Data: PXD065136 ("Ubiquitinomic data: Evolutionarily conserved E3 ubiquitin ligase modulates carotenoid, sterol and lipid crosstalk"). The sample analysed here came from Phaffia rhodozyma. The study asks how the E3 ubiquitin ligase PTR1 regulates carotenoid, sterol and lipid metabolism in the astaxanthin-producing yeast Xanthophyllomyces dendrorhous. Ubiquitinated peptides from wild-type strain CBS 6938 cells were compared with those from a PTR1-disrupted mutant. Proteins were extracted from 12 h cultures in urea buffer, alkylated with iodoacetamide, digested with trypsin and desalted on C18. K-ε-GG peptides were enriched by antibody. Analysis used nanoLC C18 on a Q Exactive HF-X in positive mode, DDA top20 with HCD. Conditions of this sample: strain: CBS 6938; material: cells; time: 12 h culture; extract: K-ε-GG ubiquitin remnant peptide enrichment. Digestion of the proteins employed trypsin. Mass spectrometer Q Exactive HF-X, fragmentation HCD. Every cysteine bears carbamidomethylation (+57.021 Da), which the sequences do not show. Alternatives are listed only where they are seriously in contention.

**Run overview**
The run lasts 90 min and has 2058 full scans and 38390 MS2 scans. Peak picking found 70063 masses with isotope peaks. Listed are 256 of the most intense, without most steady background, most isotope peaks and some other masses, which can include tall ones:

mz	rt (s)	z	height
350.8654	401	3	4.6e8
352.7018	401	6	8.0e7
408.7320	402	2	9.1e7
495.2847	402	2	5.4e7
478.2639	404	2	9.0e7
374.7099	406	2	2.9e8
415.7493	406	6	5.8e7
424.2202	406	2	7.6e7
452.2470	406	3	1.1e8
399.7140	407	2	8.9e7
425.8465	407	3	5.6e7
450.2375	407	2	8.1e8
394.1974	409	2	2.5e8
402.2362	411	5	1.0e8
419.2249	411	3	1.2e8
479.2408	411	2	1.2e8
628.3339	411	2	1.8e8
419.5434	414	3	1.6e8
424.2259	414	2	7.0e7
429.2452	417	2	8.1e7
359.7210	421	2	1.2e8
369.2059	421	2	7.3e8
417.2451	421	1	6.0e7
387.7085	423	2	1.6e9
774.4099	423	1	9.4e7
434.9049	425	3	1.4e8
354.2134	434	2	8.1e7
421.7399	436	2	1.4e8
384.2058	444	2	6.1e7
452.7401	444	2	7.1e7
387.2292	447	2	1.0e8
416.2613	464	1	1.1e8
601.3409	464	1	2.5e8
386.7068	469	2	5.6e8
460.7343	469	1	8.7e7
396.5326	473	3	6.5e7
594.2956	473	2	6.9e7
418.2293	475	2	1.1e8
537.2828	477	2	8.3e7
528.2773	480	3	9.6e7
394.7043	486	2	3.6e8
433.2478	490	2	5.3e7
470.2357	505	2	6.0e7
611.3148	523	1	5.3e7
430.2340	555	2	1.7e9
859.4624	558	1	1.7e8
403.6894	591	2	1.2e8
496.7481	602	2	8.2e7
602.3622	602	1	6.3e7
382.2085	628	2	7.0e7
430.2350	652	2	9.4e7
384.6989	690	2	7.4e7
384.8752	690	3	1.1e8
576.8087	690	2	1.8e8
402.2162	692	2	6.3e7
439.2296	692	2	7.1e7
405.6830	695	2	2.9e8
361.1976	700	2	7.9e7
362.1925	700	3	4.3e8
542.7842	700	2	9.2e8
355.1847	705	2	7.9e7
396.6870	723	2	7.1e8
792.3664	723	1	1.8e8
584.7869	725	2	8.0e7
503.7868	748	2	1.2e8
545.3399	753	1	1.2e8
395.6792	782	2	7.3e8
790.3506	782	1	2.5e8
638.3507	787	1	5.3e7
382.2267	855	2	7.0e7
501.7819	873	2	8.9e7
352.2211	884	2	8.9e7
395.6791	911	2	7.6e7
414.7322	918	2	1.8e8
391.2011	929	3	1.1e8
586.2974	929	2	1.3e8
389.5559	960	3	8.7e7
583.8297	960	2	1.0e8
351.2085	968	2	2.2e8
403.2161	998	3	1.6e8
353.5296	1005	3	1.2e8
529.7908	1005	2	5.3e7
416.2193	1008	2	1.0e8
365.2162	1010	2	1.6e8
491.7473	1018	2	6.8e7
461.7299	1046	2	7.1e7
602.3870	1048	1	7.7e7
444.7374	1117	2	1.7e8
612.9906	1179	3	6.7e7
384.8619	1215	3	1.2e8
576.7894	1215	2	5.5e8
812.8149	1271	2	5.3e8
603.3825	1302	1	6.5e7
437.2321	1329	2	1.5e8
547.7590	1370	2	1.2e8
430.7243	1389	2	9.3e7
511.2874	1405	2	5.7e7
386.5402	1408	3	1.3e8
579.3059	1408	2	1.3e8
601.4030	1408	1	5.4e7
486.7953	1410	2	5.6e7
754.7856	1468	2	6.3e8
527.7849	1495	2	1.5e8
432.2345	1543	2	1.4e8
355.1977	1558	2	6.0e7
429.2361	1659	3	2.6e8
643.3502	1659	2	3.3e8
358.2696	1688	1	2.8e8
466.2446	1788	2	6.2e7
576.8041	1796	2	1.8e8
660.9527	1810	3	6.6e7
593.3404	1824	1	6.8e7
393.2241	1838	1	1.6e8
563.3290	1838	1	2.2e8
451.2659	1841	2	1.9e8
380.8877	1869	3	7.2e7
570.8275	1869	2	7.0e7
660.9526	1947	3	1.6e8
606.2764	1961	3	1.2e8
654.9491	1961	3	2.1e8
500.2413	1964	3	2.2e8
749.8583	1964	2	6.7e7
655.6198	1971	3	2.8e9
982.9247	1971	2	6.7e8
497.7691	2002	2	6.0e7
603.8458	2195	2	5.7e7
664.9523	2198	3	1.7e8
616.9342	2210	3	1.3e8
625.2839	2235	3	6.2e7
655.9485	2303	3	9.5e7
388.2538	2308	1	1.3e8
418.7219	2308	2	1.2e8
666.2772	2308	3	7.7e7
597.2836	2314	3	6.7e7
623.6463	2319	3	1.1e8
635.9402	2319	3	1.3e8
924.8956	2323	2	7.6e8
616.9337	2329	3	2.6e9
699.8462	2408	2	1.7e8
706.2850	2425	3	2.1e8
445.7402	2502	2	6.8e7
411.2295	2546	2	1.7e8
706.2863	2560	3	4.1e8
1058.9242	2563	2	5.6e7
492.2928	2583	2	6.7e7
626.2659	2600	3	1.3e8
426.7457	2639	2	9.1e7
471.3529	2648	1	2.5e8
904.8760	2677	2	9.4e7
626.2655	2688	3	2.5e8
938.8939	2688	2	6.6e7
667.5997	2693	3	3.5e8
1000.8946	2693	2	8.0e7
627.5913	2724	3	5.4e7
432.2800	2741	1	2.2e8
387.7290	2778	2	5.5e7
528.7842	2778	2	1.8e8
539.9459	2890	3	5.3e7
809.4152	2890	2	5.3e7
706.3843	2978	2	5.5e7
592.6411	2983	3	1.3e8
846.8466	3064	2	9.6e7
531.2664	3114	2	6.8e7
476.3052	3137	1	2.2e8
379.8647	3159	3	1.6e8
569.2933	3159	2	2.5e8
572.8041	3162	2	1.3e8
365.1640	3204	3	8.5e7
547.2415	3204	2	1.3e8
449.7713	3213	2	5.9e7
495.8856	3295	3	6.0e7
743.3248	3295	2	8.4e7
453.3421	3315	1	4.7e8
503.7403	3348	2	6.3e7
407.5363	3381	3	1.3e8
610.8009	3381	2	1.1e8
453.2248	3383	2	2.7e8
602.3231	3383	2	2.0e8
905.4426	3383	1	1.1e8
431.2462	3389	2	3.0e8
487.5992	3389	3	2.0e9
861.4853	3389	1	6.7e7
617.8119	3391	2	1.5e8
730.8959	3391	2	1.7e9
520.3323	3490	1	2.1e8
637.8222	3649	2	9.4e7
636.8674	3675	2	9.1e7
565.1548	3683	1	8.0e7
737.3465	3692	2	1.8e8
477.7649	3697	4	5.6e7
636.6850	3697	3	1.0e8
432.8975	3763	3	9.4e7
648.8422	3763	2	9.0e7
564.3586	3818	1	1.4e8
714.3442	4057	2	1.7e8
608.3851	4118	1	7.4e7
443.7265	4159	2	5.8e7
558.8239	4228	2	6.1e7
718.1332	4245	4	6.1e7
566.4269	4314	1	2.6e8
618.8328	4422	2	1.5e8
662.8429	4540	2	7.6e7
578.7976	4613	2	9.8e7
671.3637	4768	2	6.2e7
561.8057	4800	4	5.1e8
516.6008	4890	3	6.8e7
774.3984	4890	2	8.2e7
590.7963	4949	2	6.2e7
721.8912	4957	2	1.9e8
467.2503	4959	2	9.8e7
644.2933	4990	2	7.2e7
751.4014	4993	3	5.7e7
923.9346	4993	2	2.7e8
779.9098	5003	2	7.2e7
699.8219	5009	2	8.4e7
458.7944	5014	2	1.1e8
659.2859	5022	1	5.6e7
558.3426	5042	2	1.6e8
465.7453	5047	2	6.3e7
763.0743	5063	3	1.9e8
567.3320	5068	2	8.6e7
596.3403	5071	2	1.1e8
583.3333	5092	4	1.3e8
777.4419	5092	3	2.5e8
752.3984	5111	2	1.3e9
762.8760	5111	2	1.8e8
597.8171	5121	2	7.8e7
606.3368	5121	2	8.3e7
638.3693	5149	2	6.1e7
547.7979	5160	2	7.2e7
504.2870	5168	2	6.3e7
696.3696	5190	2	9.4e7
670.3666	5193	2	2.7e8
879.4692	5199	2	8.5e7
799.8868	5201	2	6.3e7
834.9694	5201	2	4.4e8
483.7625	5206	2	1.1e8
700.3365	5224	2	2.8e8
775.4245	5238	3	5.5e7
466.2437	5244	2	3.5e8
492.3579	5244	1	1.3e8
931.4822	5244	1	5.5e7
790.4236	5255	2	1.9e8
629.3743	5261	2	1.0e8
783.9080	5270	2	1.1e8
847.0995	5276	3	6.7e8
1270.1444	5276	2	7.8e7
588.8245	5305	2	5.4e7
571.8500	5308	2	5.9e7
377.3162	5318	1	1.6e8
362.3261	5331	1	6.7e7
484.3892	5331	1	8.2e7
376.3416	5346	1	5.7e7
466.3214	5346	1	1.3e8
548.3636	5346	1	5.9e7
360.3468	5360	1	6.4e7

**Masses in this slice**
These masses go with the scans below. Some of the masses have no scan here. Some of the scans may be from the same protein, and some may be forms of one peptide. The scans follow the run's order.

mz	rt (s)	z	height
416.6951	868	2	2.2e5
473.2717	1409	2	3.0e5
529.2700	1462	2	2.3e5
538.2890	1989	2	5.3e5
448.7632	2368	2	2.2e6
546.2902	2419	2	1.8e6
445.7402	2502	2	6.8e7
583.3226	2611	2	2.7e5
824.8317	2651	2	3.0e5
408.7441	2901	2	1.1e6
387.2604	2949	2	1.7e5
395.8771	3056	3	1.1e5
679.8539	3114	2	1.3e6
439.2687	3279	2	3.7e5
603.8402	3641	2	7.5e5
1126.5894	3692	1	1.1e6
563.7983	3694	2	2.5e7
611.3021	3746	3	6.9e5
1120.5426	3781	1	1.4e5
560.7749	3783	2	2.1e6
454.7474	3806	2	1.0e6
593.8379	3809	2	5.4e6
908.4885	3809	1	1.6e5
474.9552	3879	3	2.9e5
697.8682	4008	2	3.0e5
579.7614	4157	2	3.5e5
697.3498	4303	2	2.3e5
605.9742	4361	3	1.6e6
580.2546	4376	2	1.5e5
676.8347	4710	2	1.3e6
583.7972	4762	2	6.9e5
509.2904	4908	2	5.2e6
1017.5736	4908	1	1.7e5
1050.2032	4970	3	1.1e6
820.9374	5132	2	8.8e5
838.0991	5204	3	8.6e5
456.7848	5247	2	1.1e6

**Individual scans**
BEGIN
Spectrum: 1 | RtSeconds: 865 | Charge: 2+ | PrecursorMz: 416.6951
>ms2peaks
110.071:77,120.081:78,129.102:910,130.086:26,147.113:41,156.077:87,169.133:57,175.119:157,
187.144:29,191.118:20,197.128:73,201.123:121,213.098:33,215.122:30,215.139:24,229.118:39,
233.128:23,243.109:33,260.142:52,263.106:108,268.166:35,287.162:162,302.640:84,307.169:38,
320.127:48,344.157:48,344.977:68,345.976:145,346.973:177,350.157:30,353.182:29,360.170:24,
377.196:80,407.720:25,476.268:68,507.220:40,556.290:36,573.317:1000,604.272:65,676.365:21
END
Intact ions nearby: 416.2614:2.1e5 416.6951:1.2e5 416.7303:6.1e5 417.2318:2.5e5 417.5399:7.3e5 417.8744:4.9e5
Ions assigned:
y1 156.077
y2 243.109
y3 344.157
y4 507.220
y5 604.272
y5++ 302.640
b2 229.118
a2 201.123
H immonium 110.071
Candidate: VEPYTSH - 0.90
From: glutamate--tRNA ligase (A0A0F7SPM3, Phaffia rhodozyma)

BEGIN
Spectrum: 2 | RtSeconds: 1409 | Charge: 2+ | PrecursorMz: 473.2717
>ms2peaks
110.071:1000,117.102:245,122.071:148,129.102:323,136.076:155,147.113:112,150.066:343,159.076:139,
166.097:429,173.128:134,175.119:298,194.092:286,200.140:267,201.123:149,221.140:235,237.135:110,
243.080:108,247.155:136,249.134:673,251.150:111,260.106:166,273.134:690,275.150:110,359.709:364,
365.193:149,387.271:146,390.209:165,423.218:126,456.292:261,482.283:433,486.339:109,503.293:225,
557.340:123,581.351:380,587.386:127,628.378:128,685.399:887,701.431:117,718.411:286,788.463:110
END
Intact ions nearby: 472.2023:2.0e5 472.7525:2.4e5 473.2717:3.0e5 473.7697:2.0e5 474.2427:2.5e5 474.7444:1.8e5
Ions assigned:
y1 175.119
y4 482.283
y5 581.351
y6 718.411
y6++ 359.709
b3 365.193
a2 200.140
H immonium 110.071
Candidate: NLHVHLGR - 0.99
From: glutamate--tRNA ligase (A0A0F7SPM3, Phaffia rhodozyma)

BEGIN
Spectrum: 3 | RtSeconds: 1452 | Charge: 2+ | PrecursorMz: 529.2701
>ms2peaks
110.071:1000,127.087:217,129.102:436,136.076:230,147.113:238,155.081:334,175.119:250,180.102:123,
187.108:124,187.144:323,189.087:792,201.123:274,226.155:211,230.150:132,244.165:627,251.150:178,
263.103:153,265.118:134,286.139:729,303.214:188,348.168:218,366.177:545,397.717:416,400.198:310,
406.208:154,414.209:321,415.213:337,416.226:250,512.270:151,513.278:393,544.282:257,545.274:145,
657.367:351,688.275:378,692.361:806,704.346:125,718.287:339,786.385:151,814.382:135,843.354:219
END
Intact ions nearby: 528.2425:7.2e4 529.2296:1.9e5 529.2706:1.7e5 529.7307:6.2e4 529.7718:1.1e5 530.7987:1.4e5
Ions assigned:
y1 147.113
y2 244.165
y6 692.361
y7++ 415.213
b3 366.177
y1-H2O 129.102
y2-H2O 226.155
y7-H2O++ 406.208
b3-H2O 348.168
a2 201.123
H immonium 110.071
Y immonium 136.076
Candidate: DIHPSYTPK - 0.85
From: Zinc-binding protein of the histidine triad (HIT) family (A0A0F7SS86, Phaffia rhodozyma)

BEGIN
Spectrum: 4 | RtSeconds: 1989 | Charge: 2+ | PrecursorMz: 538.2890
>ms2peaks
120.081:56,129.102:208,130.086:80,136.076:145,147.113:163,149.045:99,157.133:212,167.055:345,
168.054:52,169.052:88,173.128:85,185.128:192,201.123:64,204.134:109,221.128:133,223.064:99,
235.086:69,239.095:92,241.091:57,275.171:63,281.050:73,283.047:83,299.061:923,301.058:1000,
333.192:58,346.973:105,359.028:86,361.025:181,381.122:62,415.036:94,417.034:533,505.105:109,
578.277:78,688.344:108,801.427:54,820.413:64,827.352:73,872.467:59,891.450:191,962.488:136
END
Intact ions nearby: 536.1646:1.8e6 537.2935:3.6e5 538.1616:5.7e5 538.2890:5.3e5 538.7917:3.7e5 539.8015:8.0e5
Ions assigned:
y1 147.113
y2 333.192
y4 578.277
y5 820.413
y6 891.450
y7 962.488
b2 185.128
y1-H2O 129.102
y1-NH3 130.086
a2 157.133
Candidate: LAAK(+114.04)NMWK - 0.99
From: 60S ribosomal export protein NMD3 (A0A0F7SHJ0, Phaffia rhodozyma)

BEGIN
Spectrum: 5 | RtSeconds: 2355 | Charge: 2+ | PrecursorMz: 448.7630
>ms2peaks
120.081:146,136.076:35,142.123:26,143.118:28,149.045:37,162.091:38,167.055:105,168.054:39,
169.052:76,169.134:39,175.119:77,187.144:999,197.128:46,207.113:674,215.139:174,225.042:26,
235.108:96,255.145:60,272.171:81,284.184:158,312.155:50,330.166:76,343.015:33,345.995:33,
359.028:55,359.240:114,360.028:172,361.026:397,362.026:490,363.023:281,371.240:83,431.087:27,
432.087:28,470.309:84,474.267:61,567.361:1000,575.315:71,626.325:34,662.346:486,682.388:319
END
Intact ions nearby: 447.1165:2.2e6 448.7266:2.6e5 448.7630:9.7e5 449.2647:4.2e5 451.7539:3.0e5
Ions assigned:
y1 175.119
y2 272.171
y3 371.240
y4 470.309
y5 567.361
y5++ 284.184
y6 682.388
b2 215.139
b3 330.166
y2-NH3 255.145
b2-H2O 197.128
b3-H2O 312.155
a2 187.144
Candidate: TIDPVVPR - 0.99
From: glutamate--tRNA ligase (A0A0F7SPM3, Phaffia rhodozyma)

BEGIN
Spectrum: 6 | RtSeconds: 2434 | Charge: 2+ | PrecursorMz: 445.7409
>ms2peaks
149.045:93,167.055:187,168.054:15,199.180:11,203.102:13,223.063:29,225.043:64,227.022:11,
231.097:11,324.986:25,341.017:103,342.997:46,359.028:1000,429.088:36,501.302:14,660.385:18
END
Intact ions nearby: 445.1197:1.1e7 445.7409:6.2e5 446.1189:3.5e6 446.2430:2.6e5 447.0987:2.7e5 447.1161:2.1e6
Ions assigned:
y5 660.385
b2 231.097
a2 203.102
Candidate: TELVLCR - 0.60
From: 26S proteasome regulatory complex, subunit RPN5/PSMD12 (A0A0F7SHH5, Phaffia rhodozyma), if the peptide is right

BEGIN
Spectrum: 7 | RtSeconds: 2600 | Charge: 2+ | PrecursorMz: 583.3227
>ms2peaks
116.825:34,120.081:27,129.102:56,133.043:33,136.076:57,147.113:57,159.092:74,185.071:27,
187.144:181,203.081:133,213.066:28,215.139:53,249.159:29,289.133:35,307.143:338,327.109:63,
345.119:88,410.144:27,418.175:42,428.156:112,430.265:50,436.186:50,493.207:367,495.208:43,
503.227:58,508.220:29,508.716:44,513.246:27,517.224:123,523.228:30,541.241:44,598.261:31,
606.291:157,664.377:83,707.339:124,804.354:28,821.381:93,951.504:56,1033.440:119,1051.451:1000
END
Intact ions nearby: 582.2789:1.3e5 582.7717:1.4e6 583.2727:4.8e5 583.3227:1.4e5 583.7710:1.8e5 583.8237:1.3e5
Ions assigned:
y1 147.113
y4 430.265
y6 664.377
y8 951.504
b2 215.139
y1-H2O 129.102
a2 187.144
W immonium 159.092
Candidate: TLWTPHPVSK - 0.90
From: WD40 repeat-containing protein (A0A0F7SV46, Phaffia rhodozyma)

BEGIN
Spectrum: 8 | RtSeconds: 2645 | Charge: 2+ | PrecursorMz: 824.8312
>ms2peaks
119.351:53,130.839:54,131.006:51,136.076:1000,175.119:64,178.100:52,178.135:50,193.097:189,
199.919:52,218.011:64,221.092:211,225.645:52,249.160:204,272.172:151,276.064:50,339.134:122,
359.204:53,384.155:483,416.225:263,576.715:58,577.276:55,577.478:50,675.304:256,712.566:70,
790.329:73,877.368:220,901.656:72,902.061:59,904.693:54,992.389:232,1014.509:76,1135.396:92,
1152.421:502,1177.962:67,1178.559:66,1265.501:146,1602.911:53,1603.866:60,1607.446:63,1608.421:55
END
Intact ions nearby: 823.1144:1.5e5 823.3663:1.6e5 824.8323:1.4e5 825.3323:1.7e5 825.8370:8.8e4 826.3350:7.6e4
Ions assigned:
y1 175.119
y2 272.172
y3 359.204
y4 416.225
y7 675.304
y8 790.329
y9 877.368
y10 992.389
y11 1152.421
y11++ 576.715
y12 1265.501
b2 221.092
b3 384.155
y11-NH3 1135.396
a2 193.097
internal CD 276.064
Y immonium 136.076
Candidate: GYYICDSDGSDGSPR - 0.99
From: glutamate--tRNA ligase (A0A0F7SPM3, Phaffia rhodozyma)

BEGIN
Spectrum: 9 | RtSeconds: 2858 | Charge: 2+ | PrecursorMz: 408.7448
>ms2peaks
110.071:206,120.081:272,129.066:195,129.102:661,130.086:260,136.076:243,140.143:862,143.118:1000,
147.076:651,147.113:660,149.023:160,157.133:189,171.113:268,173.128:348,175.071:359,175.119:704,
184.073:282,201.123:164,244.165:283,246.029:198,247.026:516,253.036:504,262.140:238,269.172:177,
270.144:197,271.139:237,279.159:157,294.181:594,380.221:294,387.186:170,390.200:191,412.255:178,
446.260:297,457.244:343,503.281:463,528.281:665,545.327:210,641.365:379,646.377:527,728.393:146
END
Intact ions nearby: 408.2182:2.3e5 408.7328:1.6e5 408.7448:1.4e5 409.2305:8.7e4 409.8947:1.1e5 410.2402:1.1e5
Ions assigned:
y1 147.113
y4 446.260
y5 545.327
y6 646.377
b2 171.113
y1-H2O 129.102
y1-NH3 130.086
a2 143.118
a3 244.165
internal TVDA 387.186
Candidate: GLTVDALK - 0.85
From: glutamate--tRNA ligase (A0A0F7SPM3, Phaffia rhodozyma)
Likely also present: SSLAYFK [z=2] - b2 175.071, y2 294.181, y3 457.244, y4 528.281, y5 641.365, y6 728.393

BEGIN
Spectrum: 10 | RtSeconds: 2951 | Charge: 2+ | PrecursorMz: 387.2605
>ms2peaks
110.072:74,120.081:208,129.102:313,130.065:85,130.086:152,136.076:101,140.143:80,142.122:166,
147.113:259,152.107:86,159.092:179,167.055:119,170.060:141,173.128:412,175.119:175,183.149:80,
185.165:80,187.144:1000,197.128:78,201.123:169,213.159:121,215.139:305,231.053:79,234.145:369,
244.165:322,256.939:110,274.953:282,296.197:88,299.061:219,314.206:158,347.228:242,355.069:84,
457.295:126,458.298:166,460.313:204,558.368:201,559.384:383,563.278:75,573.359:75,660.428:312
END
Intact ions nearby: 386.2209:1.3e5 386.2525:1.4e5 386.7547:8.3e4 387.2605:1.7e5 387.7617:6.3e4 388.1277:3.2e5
Ions assigned:
y1 147.113
y2 234.145
y3 347.228
y4 460.313
y5 559.384
y6 660.428
b2 215.139
b3 314.206
y1-H2O 129.102
y1-NH3 130.086
b2-H2O 197.128
b3-H2O 296.197
a2 187.144
internal TV-CO 173.128
internal VL-CO 185.165
internal TV 201.123
internal VL 213.159
Candidate: LTVLLSK - 0.99
From: 26S proteasome regulatory complex, subunit RPN5/PSMD12 (A0A0F7SHH5, Phaffia rhodozyma)

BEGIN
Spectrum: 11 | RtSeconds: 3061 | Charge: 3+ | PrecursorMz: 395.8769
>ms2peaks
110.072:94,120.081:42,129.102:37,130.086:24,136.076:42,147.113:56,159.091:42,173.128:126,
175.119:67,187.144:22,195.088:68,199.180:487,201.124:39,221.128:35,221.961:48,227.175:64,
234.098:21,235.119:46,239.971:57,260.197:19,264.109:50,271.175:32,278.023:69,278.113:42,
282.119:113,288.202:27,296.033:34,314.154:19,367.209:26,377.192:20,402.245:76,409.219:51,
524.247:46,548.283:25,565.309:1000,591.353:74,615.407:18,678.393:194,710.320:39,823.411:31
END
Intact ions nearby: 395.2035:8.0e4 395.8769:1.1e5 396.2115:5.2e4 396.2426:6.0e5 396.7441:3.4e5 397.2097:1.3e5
Ions assigned:
y1 175.119
y3 409.219
y4 524.247
y5 710.320
y6 823.411
H immonium 110.072
F immonium 120.081
W immonium 159.091
Candidate: KPHIWDFSR - 0.90
From: glutamate--tRNA ligase (A0A0F7SPM3, Phaffia rhodozyma)

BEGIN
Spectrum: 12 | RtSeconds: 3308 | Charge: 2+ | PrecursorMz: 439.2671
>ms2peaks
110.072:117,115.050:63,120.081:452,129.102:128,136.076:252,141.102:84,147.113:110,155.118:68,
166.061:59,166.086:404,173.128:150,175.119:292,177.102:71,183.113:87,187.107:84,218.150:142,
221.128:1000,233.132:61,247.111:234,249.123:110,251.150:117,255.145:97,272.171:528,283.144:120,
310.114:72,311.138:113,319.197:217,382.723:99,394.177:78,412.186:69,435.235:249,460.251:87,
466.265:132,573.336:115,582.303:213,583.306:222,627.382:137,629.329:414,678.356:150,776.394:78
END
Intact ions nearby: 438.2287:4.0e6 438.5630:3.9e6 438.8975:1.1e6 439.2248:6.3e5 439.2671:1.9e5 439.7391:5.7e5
Ions assigned:
y1 175.119
y2 272.171
y5 627.382
y6++ 382.723
b2 251.150
y2-NH3 255.145
H immonium 110.072
Candidate: IHLELPR - 0.65
From: 26S proteasome regulatory complex, subunit RPN5/PSMD12 (A0A0F7SHH5, Phaffia rhodozyma), if the peptide is right
Likely also present: TFYFTAK [z=2] - y1 147.113, y2 218.150, b2 249.123, y3 319.197, b3 412.186, y4 466.265, y5 629.329, y6 776.394

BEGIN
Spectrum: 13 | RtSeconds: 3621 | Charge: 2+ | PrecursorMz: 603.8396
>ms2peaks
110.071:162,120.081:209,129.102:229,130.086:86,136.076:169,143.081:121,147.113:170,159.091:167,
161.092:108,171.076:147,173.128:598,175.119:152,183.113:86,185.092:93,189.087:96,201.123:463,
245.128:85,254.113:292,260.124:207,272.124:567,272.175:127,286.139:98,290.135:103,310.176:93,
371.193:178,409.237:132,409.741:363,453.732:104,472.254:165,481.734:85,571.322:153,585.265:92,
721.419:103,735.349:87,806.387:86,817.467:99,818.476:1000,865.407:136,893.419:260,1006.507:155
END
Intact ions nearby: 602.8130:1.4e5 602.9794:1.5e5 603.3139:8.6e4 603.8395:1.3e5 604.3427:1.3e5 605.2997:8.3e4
Ions assigned:
y1 147.113
y6 721.419
y7 818.476
y7++ 409.741
b2 189.087
b3 290.135
y1-H2O 129.102
y1-NH3 130.086
b2-H2O 171.076
b3-H2O 272.124
b4-H2O 371.193
a2 161.092
internal TV-CO 173.128
internal TV-H2O 183.113
internal TV 201.123
internal PF 245.128
internal PFVQ 472.254
internal PFVQV 571.322
F immonium 120.081
Candidate: TSTVPFVQVTK - 0.99
From: glutamate--tRNA ligase (A0A0F7SPM3, Phaffia rhodozyma)

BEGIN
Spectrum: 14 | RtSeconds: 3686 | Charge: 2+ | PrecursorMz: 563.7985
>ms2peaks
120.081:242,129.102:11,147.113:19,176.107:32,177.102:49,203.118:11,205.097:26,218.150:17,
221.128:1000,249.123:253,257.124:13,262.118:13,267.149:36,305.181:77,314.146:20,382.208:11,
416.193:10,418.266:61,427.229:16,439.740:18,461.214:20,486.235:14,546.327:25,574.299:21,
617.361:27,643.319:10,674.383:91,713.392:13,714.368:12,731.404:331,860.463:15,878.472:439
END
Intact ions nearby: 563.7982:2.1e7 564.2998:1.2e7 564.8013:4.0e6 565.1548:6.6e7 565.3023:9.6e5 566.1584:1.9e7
Ions assigned:
y1 147.113
y2 218.150
y3 305.181
y4 418.266
y5 546.327
y6 617.361
y7 674.383
y8 731.404
y9 878.472
y9++ 439.740
b2 249.123
y1-H2O 129.102
y8-H2O 713.392
y9-H2O 860.463
a2 221.128
internal FG-CO 177.102
internal FG 205.097
internal GAQ 257.124
internal FGG 262.118
internal GGAQ 314.146
F immonium 120.081
Candidate: TFFGGAQLSAK - 0.99
From: glutamate--tRNA ligase (A0A0F7SPM3, Phaffia rhodozyma)

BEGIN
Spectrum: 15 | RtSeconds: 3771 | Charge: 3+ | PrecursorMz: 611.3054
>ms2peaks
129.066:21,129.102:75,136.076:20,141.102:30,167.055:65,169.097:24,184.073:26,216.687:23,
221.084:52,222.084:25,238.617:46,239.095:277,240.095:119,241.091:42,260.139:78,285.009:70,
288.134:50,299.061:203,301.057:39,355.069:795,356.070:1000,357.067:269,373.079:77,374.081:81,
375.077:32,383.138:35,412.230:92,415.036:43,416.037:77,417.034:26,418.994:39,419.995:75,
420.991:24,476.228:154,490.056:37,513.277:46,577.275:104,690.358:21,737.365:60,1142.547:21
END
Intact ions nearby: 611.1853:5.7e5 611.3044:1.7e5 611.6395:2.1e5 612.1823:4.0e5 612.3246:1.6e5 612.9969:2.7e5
Ions assigned:
y4 476.228
y4++ 238.617
y5 577.275
y6 690.358
b2 288.134
b4 513.277
b10 1142.547
y4-CH4SO 412.230
a2 260.139
Candidate: TWKPTLGEDNLTPM(+15.99)GR - 0.90
From: Multiple inositol polyphosphate phosphatase (A0A0F7SRP1, Phaffia rhodozyma)

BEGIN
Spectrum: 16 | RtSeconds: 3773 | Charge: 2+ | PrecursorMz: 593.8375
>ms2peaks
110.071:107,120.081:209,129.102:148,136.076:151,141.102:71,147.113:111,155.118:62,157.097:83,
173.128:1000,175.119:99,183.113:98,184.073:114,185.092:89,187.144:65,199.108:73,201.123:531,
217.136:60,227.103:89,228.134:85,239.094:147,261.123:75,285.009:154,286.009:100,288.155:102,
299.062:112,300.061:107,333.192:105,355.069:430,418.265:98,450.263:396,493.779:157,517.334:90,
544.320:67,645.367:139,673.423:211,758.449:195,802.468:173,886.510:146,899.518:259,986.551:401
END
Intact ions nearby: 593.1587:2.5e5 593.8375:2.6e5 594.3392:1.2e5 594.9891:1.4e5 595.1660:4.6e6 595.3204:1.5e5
Ions assigned:
y1 147.113
y4 418.265
y5 517.334
y7 673.423
y8 802.468
y9 899.518
y9++ 450.263
y10 986.551
y10++ 493.779
b2 201.123
b3 288.155
y1-H2O 129.102
b2-H2O 183.113
a2 173.128
internal GV 157.097
internal SP 185.092
internal PE-CO 199.108
internal PE 227.103
Candidate: TVSPEGVVTGLK - 0.99
From: glutamate--tRNA ligase (A0A0F7SPM3, Phaffia rhodozyma)

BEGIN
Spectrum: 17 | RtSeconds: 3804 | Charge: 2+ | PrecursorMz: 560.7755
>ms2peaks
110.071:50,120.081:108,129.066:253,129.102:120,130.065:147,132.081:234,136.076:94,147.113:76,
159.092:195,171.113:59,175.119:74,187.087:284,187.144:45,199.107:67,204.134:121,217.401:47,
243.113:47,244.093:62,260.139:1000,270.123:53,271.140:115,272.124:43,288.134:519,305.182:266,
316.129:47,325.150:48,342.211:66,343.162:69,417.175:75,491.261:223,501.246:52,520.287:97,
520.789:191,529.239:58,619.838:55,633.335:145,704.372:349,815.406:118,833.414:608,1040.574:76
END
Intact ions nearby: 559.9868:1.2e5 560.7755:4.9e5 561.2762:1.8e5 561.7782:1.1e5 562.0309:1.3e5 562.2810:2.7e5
Ions assigned:
y1 147.113
y2 204.134
y3 305.182
y4 491.261
y6 633.335
y7 704.372
y8 833.414
b2 288.134
b3 417.175
y1-H2O 129.102
y8-H2O 815.406
y9-H2O++ 501.246
b2-H2O 270.123
a2 260.139
internal EAA 272.124
internal WE 316.129
internal EAAA 343.162
W immonium 159.092
Candidate: TWEAAAWTGK - 0.99
From: Probable methionine--tRNA ligase, mitochondrial (A0A0F7SLD5, Phaffia rhodozyma)

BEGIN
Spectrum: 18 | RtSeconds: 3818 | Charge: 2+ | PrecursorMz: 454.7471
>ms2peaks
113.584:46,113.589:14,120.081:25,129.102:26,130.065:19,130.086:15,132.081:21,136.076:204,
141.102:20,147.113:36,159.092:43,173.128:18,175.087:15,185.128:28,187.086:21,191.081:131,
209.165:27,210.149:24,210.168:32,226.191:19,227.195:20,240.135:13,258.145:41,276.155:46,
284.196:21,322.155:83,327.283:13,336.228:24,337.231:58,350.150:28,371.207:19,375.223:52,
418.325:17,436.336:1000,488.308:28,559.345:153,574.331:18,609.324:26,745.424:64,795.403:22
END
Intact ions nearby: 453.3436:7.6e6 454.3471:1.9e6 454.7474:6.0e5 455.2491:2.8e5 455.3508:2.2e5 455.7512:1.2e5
Ions assigned:
y1 147.113
y2 276.155
y3 375.223
y4 488.308
y5 559.345
y6 745.424
b2 350.150
y1-H2O 129.102
y1-NH3 130.086
y2-H2O 258.145
a2 322.155
internal ALV 284.196
internal WAL 371.207
Y immonium 136.076
W immonium 159.092
Candidate: YWALVEK - 0.99
From: glutamate--tRNA ligase (A0A0F7SPM3, Phaffia rhodozyma)

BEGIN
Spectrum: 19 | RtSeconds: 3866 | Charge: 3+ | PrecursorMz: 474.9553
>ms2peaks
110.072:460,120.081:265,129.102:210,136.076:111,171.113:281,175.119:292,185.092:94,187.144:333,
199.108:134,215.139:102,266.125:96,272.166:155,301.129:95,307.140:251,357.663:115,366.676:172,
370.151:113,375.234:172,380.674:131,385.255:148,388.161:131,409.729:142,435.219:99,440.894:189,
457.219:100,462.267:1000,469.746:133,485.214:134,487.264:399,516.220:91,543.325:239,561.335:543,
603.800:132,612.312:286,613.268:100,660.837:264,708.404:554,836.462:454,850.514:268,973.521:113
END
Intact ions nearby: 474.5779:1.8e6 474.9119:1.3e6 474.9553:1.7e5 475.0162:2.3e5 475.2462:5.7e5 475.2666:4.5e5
Ions assigned:
y1 175.119
y3 385.255
y8 850.514
b2 215.139
a2 187.144
Candidate: TLVMKPSAPIPIR - 0.90
From: C2H2-type domain-containing protein (A0A0F7SL22, Phaffia rhodozyma)
Likely also present: TPSYHQFVSSLR [z=3] - b2 199.108, y3 375.234, y4 462.267, y5 561.335, y6 708.404, y7 836.462, y8 973.521

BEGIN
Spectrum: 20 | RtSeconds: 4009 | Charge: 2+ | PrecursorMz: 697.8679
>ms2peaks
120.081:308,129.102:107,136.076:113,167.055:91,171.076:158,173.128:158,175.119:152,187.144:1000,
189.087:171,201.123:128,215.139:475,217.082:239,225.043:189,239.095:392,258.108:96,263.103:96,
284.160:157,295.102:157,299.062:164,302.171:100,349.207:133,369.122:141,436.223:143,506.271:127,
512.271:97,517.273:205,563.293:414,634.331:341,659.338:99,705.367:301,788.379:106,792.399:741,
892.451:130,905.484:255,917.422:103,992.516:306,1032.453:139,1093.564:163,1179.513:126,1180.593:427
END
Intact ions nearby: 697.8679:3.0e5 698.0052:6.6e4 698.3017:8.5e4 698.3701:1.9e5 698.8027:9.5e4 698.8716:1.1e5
Ions assigned:
y1 175.119
y4 506.271
y5 563.293
y6 634.331
y7 705.367
y8 792.399
y9 905.484
y10 992.516
y11 1093.564
y12 1180.593
b2 215.139
b3 302.171
b3-H2O 284.160
a2 187.144
internal ST-H2O 171.076
internal LS-CO 173.128
internal ST 189.087
internal LS 201.123
F immonium 120.081
Candidate: TLSTSLSAAGPSFR - 0.99
From: C2H2-type domain-containing protein (A0A0F7SL22, Phaffia rhodozyma)
Likely also present: TDFDEEFYTTK [z=2] - b2 217.082, y3 349.207, y4 512.271, y5 659.338, y6 788.379, y7 917.422, y8 1032.453, y9 1179.513

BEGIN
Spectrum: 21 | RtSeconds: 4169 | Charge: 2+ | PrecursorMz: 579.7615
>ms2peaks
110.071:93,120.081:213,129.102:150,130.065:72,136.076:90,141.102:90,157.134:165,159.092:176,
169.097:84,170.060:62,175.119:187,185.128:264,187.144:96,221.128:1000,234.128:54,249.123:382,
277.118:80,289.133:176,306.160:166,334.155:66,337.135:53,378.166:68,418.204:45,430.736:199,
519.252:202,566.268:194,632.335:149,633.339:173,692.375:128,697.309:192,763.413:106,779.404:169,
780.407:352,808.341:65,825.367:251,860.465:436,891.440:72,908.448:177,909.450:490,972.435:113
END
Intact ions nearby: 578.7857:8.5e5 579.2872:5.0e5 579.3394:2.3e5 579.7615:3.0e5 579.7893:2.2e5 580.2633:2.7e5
Ions assigned:
y1 175.119
y5 566.268
y6 697.309
y7 825.367
y8 972.435
b2 334.155
y7-NH3 808.341
a2 306.160
F immonium 120.081
Y immonium 136.076
W immonium 159.092
Candidate: WFQMGYNGR - 0.99
From: Multiple inositol polyphosphate phosphatase (A0A0F7SRP1, Phaffia rhodozyma)
Likely also present: TFEFITNER [z=2] - b2 249.123, b3 378.166, y3 418.204, y4 519.252, y5 632.335, y6 779.404, y7 908.448

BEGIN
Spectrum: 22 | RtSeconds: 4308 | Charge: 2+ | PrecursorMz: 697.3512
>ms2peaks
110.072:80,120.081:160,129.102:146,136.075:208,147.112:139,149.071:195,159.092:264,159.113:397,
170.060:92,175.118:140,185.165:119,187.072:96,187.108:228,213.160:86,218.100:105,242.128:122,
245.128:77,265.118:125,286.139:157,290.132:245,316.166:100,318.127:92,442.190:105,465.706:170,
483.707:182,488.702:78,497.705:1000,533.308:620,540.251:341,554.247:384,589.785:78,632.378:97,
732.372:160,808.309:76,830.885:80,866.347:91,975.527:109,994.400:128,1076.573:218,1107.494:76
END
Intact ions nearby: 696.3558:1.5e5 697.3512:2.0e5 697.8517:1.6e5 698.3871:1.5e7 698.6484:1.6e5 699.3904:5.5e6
Ions assigned:
y1 147.112
y5 533.308
y6 632.378
y9 975.527
y10 1076.573
b2 318.127
y1-H2O 129.102
a2 290.132
internal PFA 316.166
F immonium 120.081
W immonium 159.092
Candidate: WMTSQQVPFAAK - 0.90
From: Multiple inositol polyphosphate phosphatase (A0A0F7SRP1, Phaffia rhodozyma)

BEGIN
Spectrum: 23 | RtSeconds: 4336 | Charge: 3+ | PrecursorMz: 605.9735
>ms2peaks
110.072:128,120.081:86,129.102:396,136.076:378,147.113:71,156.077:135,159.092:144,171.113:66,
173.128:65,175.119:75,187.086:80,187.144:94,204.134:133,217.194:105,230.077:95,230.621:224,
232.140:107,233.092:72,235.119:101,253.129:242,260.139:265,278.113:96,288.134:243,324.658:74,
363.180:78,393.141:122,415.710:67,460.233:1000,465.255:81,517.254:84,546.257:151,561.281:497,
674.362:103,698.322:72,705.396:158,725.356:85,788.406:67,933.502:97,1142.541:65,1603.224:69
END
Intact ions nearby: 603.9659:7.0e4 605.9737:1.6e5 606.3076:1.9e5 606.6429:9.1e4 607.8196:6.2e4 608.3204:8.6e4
Relative to scan 15, the neutral mass is about 16.00 Da lighter. The peaks in common include that scan's b2 and b10. Shifted by that mass, divided by the ion's charge: that scan's y4 to 460.233, y4++ to 230.621, y5 to 561.281, y6 to 674.362.
Ions assigned:
y1 175.119
y2 232.140
y3 363.180
y4 460.233
y4++ 230.621
y5 561.281
y6 674.362
y7 788.406
b2 288.134
b10 1142.541
a2 260.139
internal LG 171.113
internal DN 230.077
W immonium 159.092
Candidate: TWKPTLGEDNLTPMGR - 0.99
From: Multiple inositol polyphosphate phosphatase (A0A0F7SRP1, Phaffia rhodozyma)

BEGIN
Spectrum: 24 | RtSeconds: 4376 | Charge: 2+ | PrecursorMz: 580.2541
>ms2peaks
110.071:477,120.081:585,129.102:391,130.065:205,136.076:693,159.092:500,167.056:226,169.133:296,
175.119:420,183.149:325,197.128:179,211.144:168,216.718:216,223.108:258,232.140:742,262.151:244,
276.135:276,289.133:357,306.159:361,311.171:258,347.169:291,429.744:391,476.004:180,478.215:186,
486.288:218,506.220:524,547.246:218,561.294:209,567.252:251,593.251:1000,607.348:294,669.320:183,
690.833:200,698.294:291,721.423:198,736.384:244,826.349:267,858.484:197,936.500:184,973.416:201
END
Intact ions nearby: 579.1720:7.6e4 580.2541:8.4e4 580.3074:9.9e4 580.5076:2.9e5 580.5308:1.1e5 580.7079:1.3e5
Compared with scan 21, this peptide measures about 0.99 Da heavier. The peaks in common include that scan's y1. Shifted by that mass: scan 21's y5 to 567.252, y6 to 698.294, y7 to 826.349, y8 to 973.416.
Ions assigned:
y1 175.119
y2 232.140
y3 347.169
y5 567.252
y6 698.294
y7 826.349
y8 973.416
b4 593.251
a2 306.159
internal FQ 276.135
F immonium 120.081
Y immonium 136.076
W immonium 159.092
Candidate: WFQMGYN(+0.98)GR - 0.99
From: Multiple inositol polyphosphate phosphatase (A0A0F7SRP1, Phaffia rhodozyma)

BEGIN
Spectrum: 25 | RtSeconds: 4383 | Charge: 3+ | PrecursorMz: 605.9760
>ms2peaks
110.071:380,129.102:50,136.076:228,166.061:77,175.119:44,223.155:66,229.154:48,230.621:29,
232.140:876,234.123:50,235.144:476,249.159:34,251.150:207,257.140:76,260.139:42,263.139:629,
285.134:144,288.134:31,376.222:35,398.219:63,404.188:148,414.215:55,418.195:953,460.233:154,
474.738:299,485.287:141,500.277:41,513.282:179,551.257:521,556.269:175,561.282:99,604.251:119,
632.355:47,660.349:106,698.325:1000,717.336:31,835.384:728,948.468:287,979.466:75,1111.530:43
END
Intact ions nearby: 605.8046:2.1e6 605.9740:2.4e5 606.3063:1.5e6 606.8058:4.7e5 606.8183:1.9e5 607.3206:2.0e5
The same precursor as scan 23. Shared peaks include scan 23's b2, y1, y2, y4, y4++ and y5.
Ions assigned:
y1 175.119
y2 232.140
y4 460.233
y4++ 230.621
y5 561.282
b2 288.134
b4 513.282
b3-H2O 398.219
a2 260.139
a4 485.287
Candidate: TWKPTLGEDNLTPMGR - 0.90
From: Multiple inositol polyphosphate phosphatase (A0A0F7SRP1, Phaffia rhodozyma)

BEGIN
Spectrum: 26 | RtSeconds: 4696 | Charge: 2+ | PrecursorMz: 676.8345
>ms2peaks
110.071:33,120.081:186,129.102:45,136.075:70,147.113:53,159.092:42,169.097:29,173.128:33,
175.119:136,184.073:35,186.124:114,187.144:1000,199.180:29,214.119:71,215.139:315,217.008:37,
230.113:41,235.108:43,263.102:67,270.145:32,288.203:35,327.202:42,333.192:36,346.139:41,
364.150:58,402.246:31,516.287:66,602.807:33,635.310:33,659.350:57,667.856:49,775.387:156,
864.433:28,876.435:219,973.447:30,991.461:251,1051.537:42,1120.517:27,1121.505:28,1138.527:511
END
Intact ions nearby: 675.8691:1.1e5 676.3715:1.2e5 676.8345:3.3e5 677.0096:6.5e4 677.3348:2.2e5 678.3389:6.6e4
Ions assigned:
y1 175.119
y2 288.203
y3 402.246
y4 516.287
y6 775.387
y7 876.435
y8 991.461
y9 1138.527
b2 215.139
y8-H2O 973.447
y9-H2O 1120.517
y9-NH3 1121.505
a2 187.144
internal FD-CO 235.108
internal FD 263.102
internal FDT-H2O 346.139
internal FDT 364.150
F immonium 120.081
Candidate: TIFDTVCNNIR - 0.99
From: Multiple inositol polyphosphate phosphatase (A0A0F7SRP1, Phaffia rhodozyma)

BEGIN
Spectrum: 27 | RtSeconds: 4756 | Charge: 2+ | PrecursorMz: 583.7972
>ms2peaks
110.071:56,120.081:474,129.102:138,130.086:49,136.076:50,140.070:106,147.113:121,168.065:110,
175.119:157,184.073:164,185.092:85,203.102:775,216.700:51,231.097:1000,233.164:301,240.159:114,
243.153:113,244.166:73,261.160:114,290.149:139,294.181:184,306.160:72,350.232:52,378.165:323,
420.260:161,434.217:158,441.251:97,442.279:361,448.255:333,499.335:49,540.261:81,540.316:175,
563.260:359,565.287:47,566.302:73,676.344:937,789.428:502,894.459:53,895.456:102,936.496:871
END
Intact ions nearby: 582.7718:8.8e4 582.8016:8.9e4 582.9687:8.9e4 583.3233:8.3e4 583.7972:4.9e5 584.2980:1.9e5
Ions assigned:
y1 175.119
y2 306.160
y3 434.217
y4 563.260
y5 676.344
y6 789.428
y7 936.496
b2 231.097
b3 378.165
a2 203.102
internal FI-CO 233.164
internal FI 261.160
F immonium 120.081
Candidate: TEFILEQMR - 0.99
From: 26S proteasome regulatory complex, subunit RPN5/PSMD12 (A0A0F7SHH5, Phaffia rhodozyma)

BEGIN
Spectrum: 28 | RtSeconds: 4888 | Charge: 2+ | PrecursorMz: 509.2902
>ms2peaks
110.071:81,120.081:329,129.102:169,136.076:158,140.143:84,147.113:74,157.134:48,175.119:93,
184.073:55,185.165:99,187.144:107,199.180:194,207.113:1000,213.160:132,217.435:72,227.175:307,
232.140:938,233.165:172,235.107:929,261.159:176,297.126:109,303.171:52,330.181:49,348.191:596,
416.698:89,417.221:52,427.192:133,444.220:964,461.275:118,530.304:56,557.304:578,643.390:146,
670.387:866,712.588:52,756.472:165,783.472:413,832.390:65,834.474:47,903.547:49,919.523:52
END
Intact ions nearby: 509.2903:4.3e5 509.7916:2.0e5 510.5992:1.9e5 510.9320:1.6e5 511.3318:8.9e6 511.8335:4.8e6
Ions assigned:
y1 175.119
y2 232.140
y4 444.220
y5 557.304
y6 670.387
y7 783.472
b2 235.107
b3 348.191
b4 461.275
y4-NH3 427.192
b3-H2O 330.181
a2 207.113
internal IL-CO 199.180
internal IL 227.175
internal FI-CO 233.165
internal FI 261.159
F immonium 120.081
Candidate: SFILIPDGR - 0.99
From: glutamate--tRNA ligase (A0A0F7SPM3, Phaffia rhodozyma)

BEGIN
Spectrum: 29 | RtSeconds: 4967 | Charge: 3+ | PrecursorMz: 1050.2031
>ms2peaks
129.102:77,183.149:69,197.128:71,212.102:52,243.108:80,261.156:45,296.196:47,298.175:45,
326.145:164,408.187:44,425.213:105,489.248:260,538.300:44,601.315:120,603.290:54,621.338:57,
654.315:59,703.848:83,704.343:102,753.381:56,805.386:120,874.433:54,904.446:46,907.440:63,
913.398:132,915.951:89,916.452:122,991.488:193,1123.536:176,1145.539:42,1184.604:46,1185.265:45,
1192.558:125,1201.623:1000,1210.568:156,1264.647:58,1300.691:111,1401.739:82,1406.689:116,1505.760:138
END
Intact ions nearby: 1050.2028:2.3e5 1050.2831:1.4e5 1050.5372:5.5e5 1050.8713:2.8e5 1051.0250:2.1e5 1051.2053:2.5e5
Ions assigned:
y2 261.156
y4 489.248
y5 603.290
y6 704.343
y7 805.386
y9 991.488
y11 1201.623
y11++ 601.315
y12 1300.691
y13 1401.739
b9 913.398
b11 1123.536
b12 1210.568
b13++ 654.315
b14 1406.689
b14++ 703.848
b15 1505.760
b15++ 753.381
b17++ 874.433
y1-H2O 129.102
y11-NH3 1184.604
b12-H2O 1192.558
b18-H2O++ 915.951
b18-NH3++ 916.452
b25-H2O++ 1264.647
internal PV 197.128
internal NP 212.102
internal NQ 243.108
internal PVV 296.196
internal SPI 298.175
internal PVVNQ 538.300
Candidate: TNSLSADHSPISPVVNQTVPISVTTNPMNK - 0.99
From: Zinc-binding protein of the histidine triad (HIT) family (A0A0F7SS86, Phaffia rhodozyma)

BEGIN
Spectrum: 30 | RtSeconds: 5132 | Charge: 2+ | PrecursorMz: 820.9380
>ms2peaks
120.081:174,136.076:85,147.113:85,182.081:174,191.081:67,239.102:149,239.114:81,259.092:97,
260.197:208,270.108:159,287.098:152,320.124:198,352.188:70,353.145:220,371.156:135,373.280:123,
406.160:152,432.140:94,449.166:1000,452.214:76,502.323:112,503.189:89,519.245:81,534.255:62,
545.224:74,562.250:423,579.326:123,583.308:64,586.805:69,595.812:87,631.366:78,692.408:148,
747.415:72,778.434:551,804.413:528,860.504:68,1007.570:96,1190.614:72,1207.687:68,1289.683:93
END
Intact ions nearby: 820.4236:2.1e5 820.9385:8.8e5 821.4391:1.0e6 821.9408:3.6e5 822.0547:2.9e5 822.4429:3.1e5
Ions assigned:
y1 182.081
y2 239.102
y3 352.188
b2 239.114
b6 579.326
b7 692.408
b12 1190.614
b12++ 595.812
b13 1289.683
b12-H2O++ 586.805
Y immonium 136.076
Candidate: THLGGILQPGDTVLGY - 0.90
From: 60S ribosomal export protein NMD3 (A0A0F7SHJ0, Phaffia rhodozyma)

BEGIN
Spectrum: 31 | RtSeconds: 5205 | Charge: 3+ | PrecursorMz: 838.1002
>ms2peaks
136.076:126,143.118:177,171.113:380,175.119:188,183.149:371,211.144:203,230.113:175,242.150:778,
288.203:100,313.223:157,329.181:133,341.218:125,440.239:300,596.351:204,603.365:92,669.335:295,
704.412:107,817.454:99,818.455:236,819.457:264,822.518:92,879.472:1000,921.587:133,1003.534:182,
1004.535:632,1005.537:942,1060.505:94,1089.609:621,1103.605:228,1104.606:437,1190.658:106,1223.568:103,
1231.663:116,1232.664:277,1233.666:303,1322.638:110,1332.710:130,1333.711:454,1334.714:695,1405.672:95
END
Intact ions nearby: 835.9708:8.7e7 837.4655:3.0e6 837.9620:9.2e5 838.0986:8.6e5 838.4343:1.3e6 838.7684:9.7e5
Ions assigned:
y1 175.119
y5 669.335
y7 879.472
y7++ 440.239
y9 1089.609
y10 1190.658
b10 1060.505
b11 1223.568
b12 1322.638
b13-H2O 1405.672
Y immonium 136.076
Candidate: TTTFQSGHLSYVTPLPISFPYR - 0.90
From: Selenoprotein O (A0A0F7SNB2, Phaffia rhodozyma)

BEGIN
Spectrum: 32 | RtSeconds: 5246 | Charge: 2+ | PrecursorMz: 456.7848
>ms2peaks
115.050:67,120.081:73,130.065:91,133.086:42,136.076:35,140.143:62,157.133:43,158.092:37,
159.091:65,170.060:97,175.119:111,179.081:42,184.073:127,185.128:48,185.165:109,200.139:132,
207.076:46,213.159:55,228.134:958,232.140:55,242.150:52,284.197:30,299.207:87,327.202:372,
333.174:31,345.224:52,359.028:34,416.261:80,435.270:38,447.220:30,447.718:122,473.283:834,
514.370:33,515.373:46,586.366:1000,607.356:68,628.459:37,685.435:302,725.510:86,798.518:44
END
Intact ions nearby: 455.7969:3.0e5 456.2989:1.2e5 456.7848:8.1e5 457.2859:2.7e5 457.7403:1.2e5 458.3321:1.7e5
Ions assigned:
y1 175.119
y2 232.140
y3 345.224
y5 473.283
y6 586.366
y7 685.435
y8 798.518
b2 228.134
b3 327.202
y1-NH3 158.092
a2 200.139
a3 299.207
internal LA-CO 157.133
internal LA 185.128
internal IV-CO 185.165
internal IV 213.159
internal LAG 242.150
internal VLA 284.197
Candidate: NIVLAGIGR - 0.98
From: SMT3/SUMO-activating complex, AOS1/RAD31 component (A0A0F7SGD7, Phaffia rhodozyma)

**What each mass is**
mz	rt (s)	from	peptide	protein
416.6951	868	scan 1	VEPYTSH	glutamate--tRNA ligase (A0A0F7SPM3)
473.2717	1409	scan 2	NLHVHLGR	glutamate--tRNA ligase (A0A0F7SPM3)
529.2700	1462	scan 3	DIHPSYTPK	Zinc-binding protein of the histidine triad (HIT) family (A0A0F7SS86)
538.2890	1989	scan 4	LAAK(+114.04)NMWK	60S ribosomal export protein NMD3 (A0A0F7SHJ0)
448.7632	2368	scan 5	TIDPVVPR	glutamate--tRNA ligase (A0A0F7SPM3)
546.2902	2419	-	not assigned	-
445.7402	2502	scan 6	TELVLCR (uncertain)	26S proteasome regulatory complex, subunit RPN5/PSMD12 (A0A0F7SHH5), if the peptide is right
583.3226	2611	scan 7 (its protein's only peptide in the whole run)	TLWTPHPVSK	WD40 repeat-containing protein (A0A0F7SV46) (rests on one peptide)
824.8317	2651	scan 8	GYYICDSDGSDGSPR	glutamate--tRNA ligase (A0A0F7SPM3)
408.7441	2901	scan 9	GLTVDALK	glutamate--tRNA ligase (A0A0F7SPM3)
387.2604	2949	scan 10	LTVLLSK	26S proteasome regulatory complex, subunit RPN5/PSMD12 (A0A0F7SHH5)
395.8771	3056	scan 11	KPHIWDFSR	glutamate--tRNA ligase (A0A0F7SPM3)
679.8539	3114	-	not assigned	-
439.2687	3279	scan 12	IHLELPR (uncertain)	26S proteasome regulatory complex, subunit RPN5/PSMD12 (A0A0F7SHH5), if the peptide is right
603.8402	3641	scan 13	TSTVPFVQVTK	glutamate--tRNA ligase (A0A0F7SPM3)
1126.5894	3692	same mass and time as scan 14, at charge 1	TFFGGAQLSAK	glutamate--tRNA ligase (A0A0F7SPM3)
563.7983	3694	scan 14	TFFGGAQLSAK	glutamate--tRNA ligase (A0A0F7SPM3)
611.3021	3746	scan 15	TWKPTLGEDNLTPM(+15.99)GR	Multiple inositol polyphosphate phosphatase (A0A0F7SRP1)
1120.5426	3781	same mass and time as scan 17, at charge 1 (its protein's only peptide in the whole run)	TWEAAAWTGK	Probable methionine--tRNA ligase, mitochondrial (A0A0F7SLD5) (rests on one peptide)
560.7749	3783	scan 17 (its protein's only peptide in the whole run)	TWEAAAWTGK	Probable methionine--tRNA ligase, mitochondrial (A0A0F7SLD5) (rests on one peptide)
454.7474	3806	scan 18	YWALVEK	glutamate--tRNA ligase (A0A0F7SPM3)
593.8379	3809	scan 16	TVSPEGVVTGLK	glutamate--tRNA ligase (A0A0F7SPM3)
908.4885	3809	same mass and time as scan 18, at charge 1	YWALVEK	glutamate--tRNA ligase (A0A0F7SPM3)
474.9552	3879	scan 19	TLVMKPSAPIPIR	C2H2-type domain-containing protein (A0A0F7SL22)
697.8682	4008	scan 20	TLSTSLSAAGPSFR	C2H2-type domain-containing protein (A0A0F7SL22)
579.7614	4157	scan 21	WFQMGYNGR	Multiple inositol polyphosphate phosphatase (A0A0F7SRP1)
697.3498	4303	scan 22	WMTSQQVPFAAK	Multiple inositol polyphosphate phosphatase (A0A0F7SRP1)
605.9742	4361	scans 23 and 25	TWKPTLGEDNLTPMGR	Multiple inositol polyphosphate phosphatase (A0A0F7SRP1)
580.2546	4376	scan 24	WFQMGYN(+0.98)GR	Multiple inositol polyphosphate phosphatase (A0A0F7SRP1)
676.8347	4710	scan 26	TIFDTVCNNIR	Multiple inositol polyphosphate phosphatase (A0A0F7SRP1)
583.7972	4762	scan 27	TEFILEQMR	26S proteasome regulatory complex, subunit RPN5/PSMD12 (A0A0F7SHH5)
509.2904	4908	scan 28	SFILIPDGR	glutamate--tRNA ligase (A0A0F7SPM3)
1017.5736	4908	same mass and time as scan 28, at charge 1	SFILIPDGR	glutamate--tRNA ligase (A0A0F7SPM3)
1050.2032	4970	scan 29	TNSLSADHSPISPVVNQTVPISVTTNPMNK	Zinc-binding protein of the histidine triad (HIT) family (A0A0F7SS86)
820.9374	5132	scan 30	THLGGILQPGDTVLGY	60S ribosomal export protein NMD3 (A0A0F7SHJ0)
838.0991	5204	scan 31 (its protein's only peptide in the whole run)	TTTFQSGHLSYVTPLPISFPYR	Selenoprotein O (A0A0F7SNB2) (rests on one peptide)
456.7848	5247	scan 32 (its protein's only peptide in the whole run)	NIVLAGIGR	SMT3/SUMO-activating complex, AOS1/RAD31 component (A0A0F7SGD7) (rests on one peptide)

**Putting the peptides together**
- Scans 1, 2, 5, 8, 9, 11, 13, 14, 16, 18 and 28: 11 peptides of glutamate--tRNA ligase (A0A0F7SPM3, Phaffia rhodozyma). These scans cover residues 82-92, 105-115, 136-143, 407-415, 455-462, 489-503, 572-583, 670-693 and 805-811 of its 811 residues.
- Scans 3 and 29: 2 peptides of Zinc-binding protein of the histidine triad (HIT) family (A0A0F7SS86, Phaffia rhodozyma). These scans cover residues 14-22 and 141-170 of its 223 residues.
- Scans 4 and 30: 2 peptides of 60S ribosomal export protein NMD3 (A0A0F7SHJ0, Phaffia rhodozyma). These scans cover residues 143-150 and 359-374 of its 595 residues.
- Scans 10 and 27: 2 peptides of 26S proteasome regulatory complex, subunit RPN5/PSMD12 (A0A0F7SHH5, Phaffia rhodozyma). These scans cover residues 142-148 and 218-226 of its 489 residues. Scans 6 and 12 may belong here too.
- Scans 15, 21, 22, 23, 24, 25 and 26: 4 peptides of Multiple inositol polyphosphate phosphatase (A0A0F7SRP1, Phaffia rhodozyma). These scans cover residues 133-148, 184-192, 377-388 and 451-461 of its 463 residues.
- Scans 19 and 20: 2 peptides of C2H2-type domain-containing protein (A0A0F7SL22, Phaffia rhodozyma). These scans cover residues 438-450 and 505-518 of its 679 residues.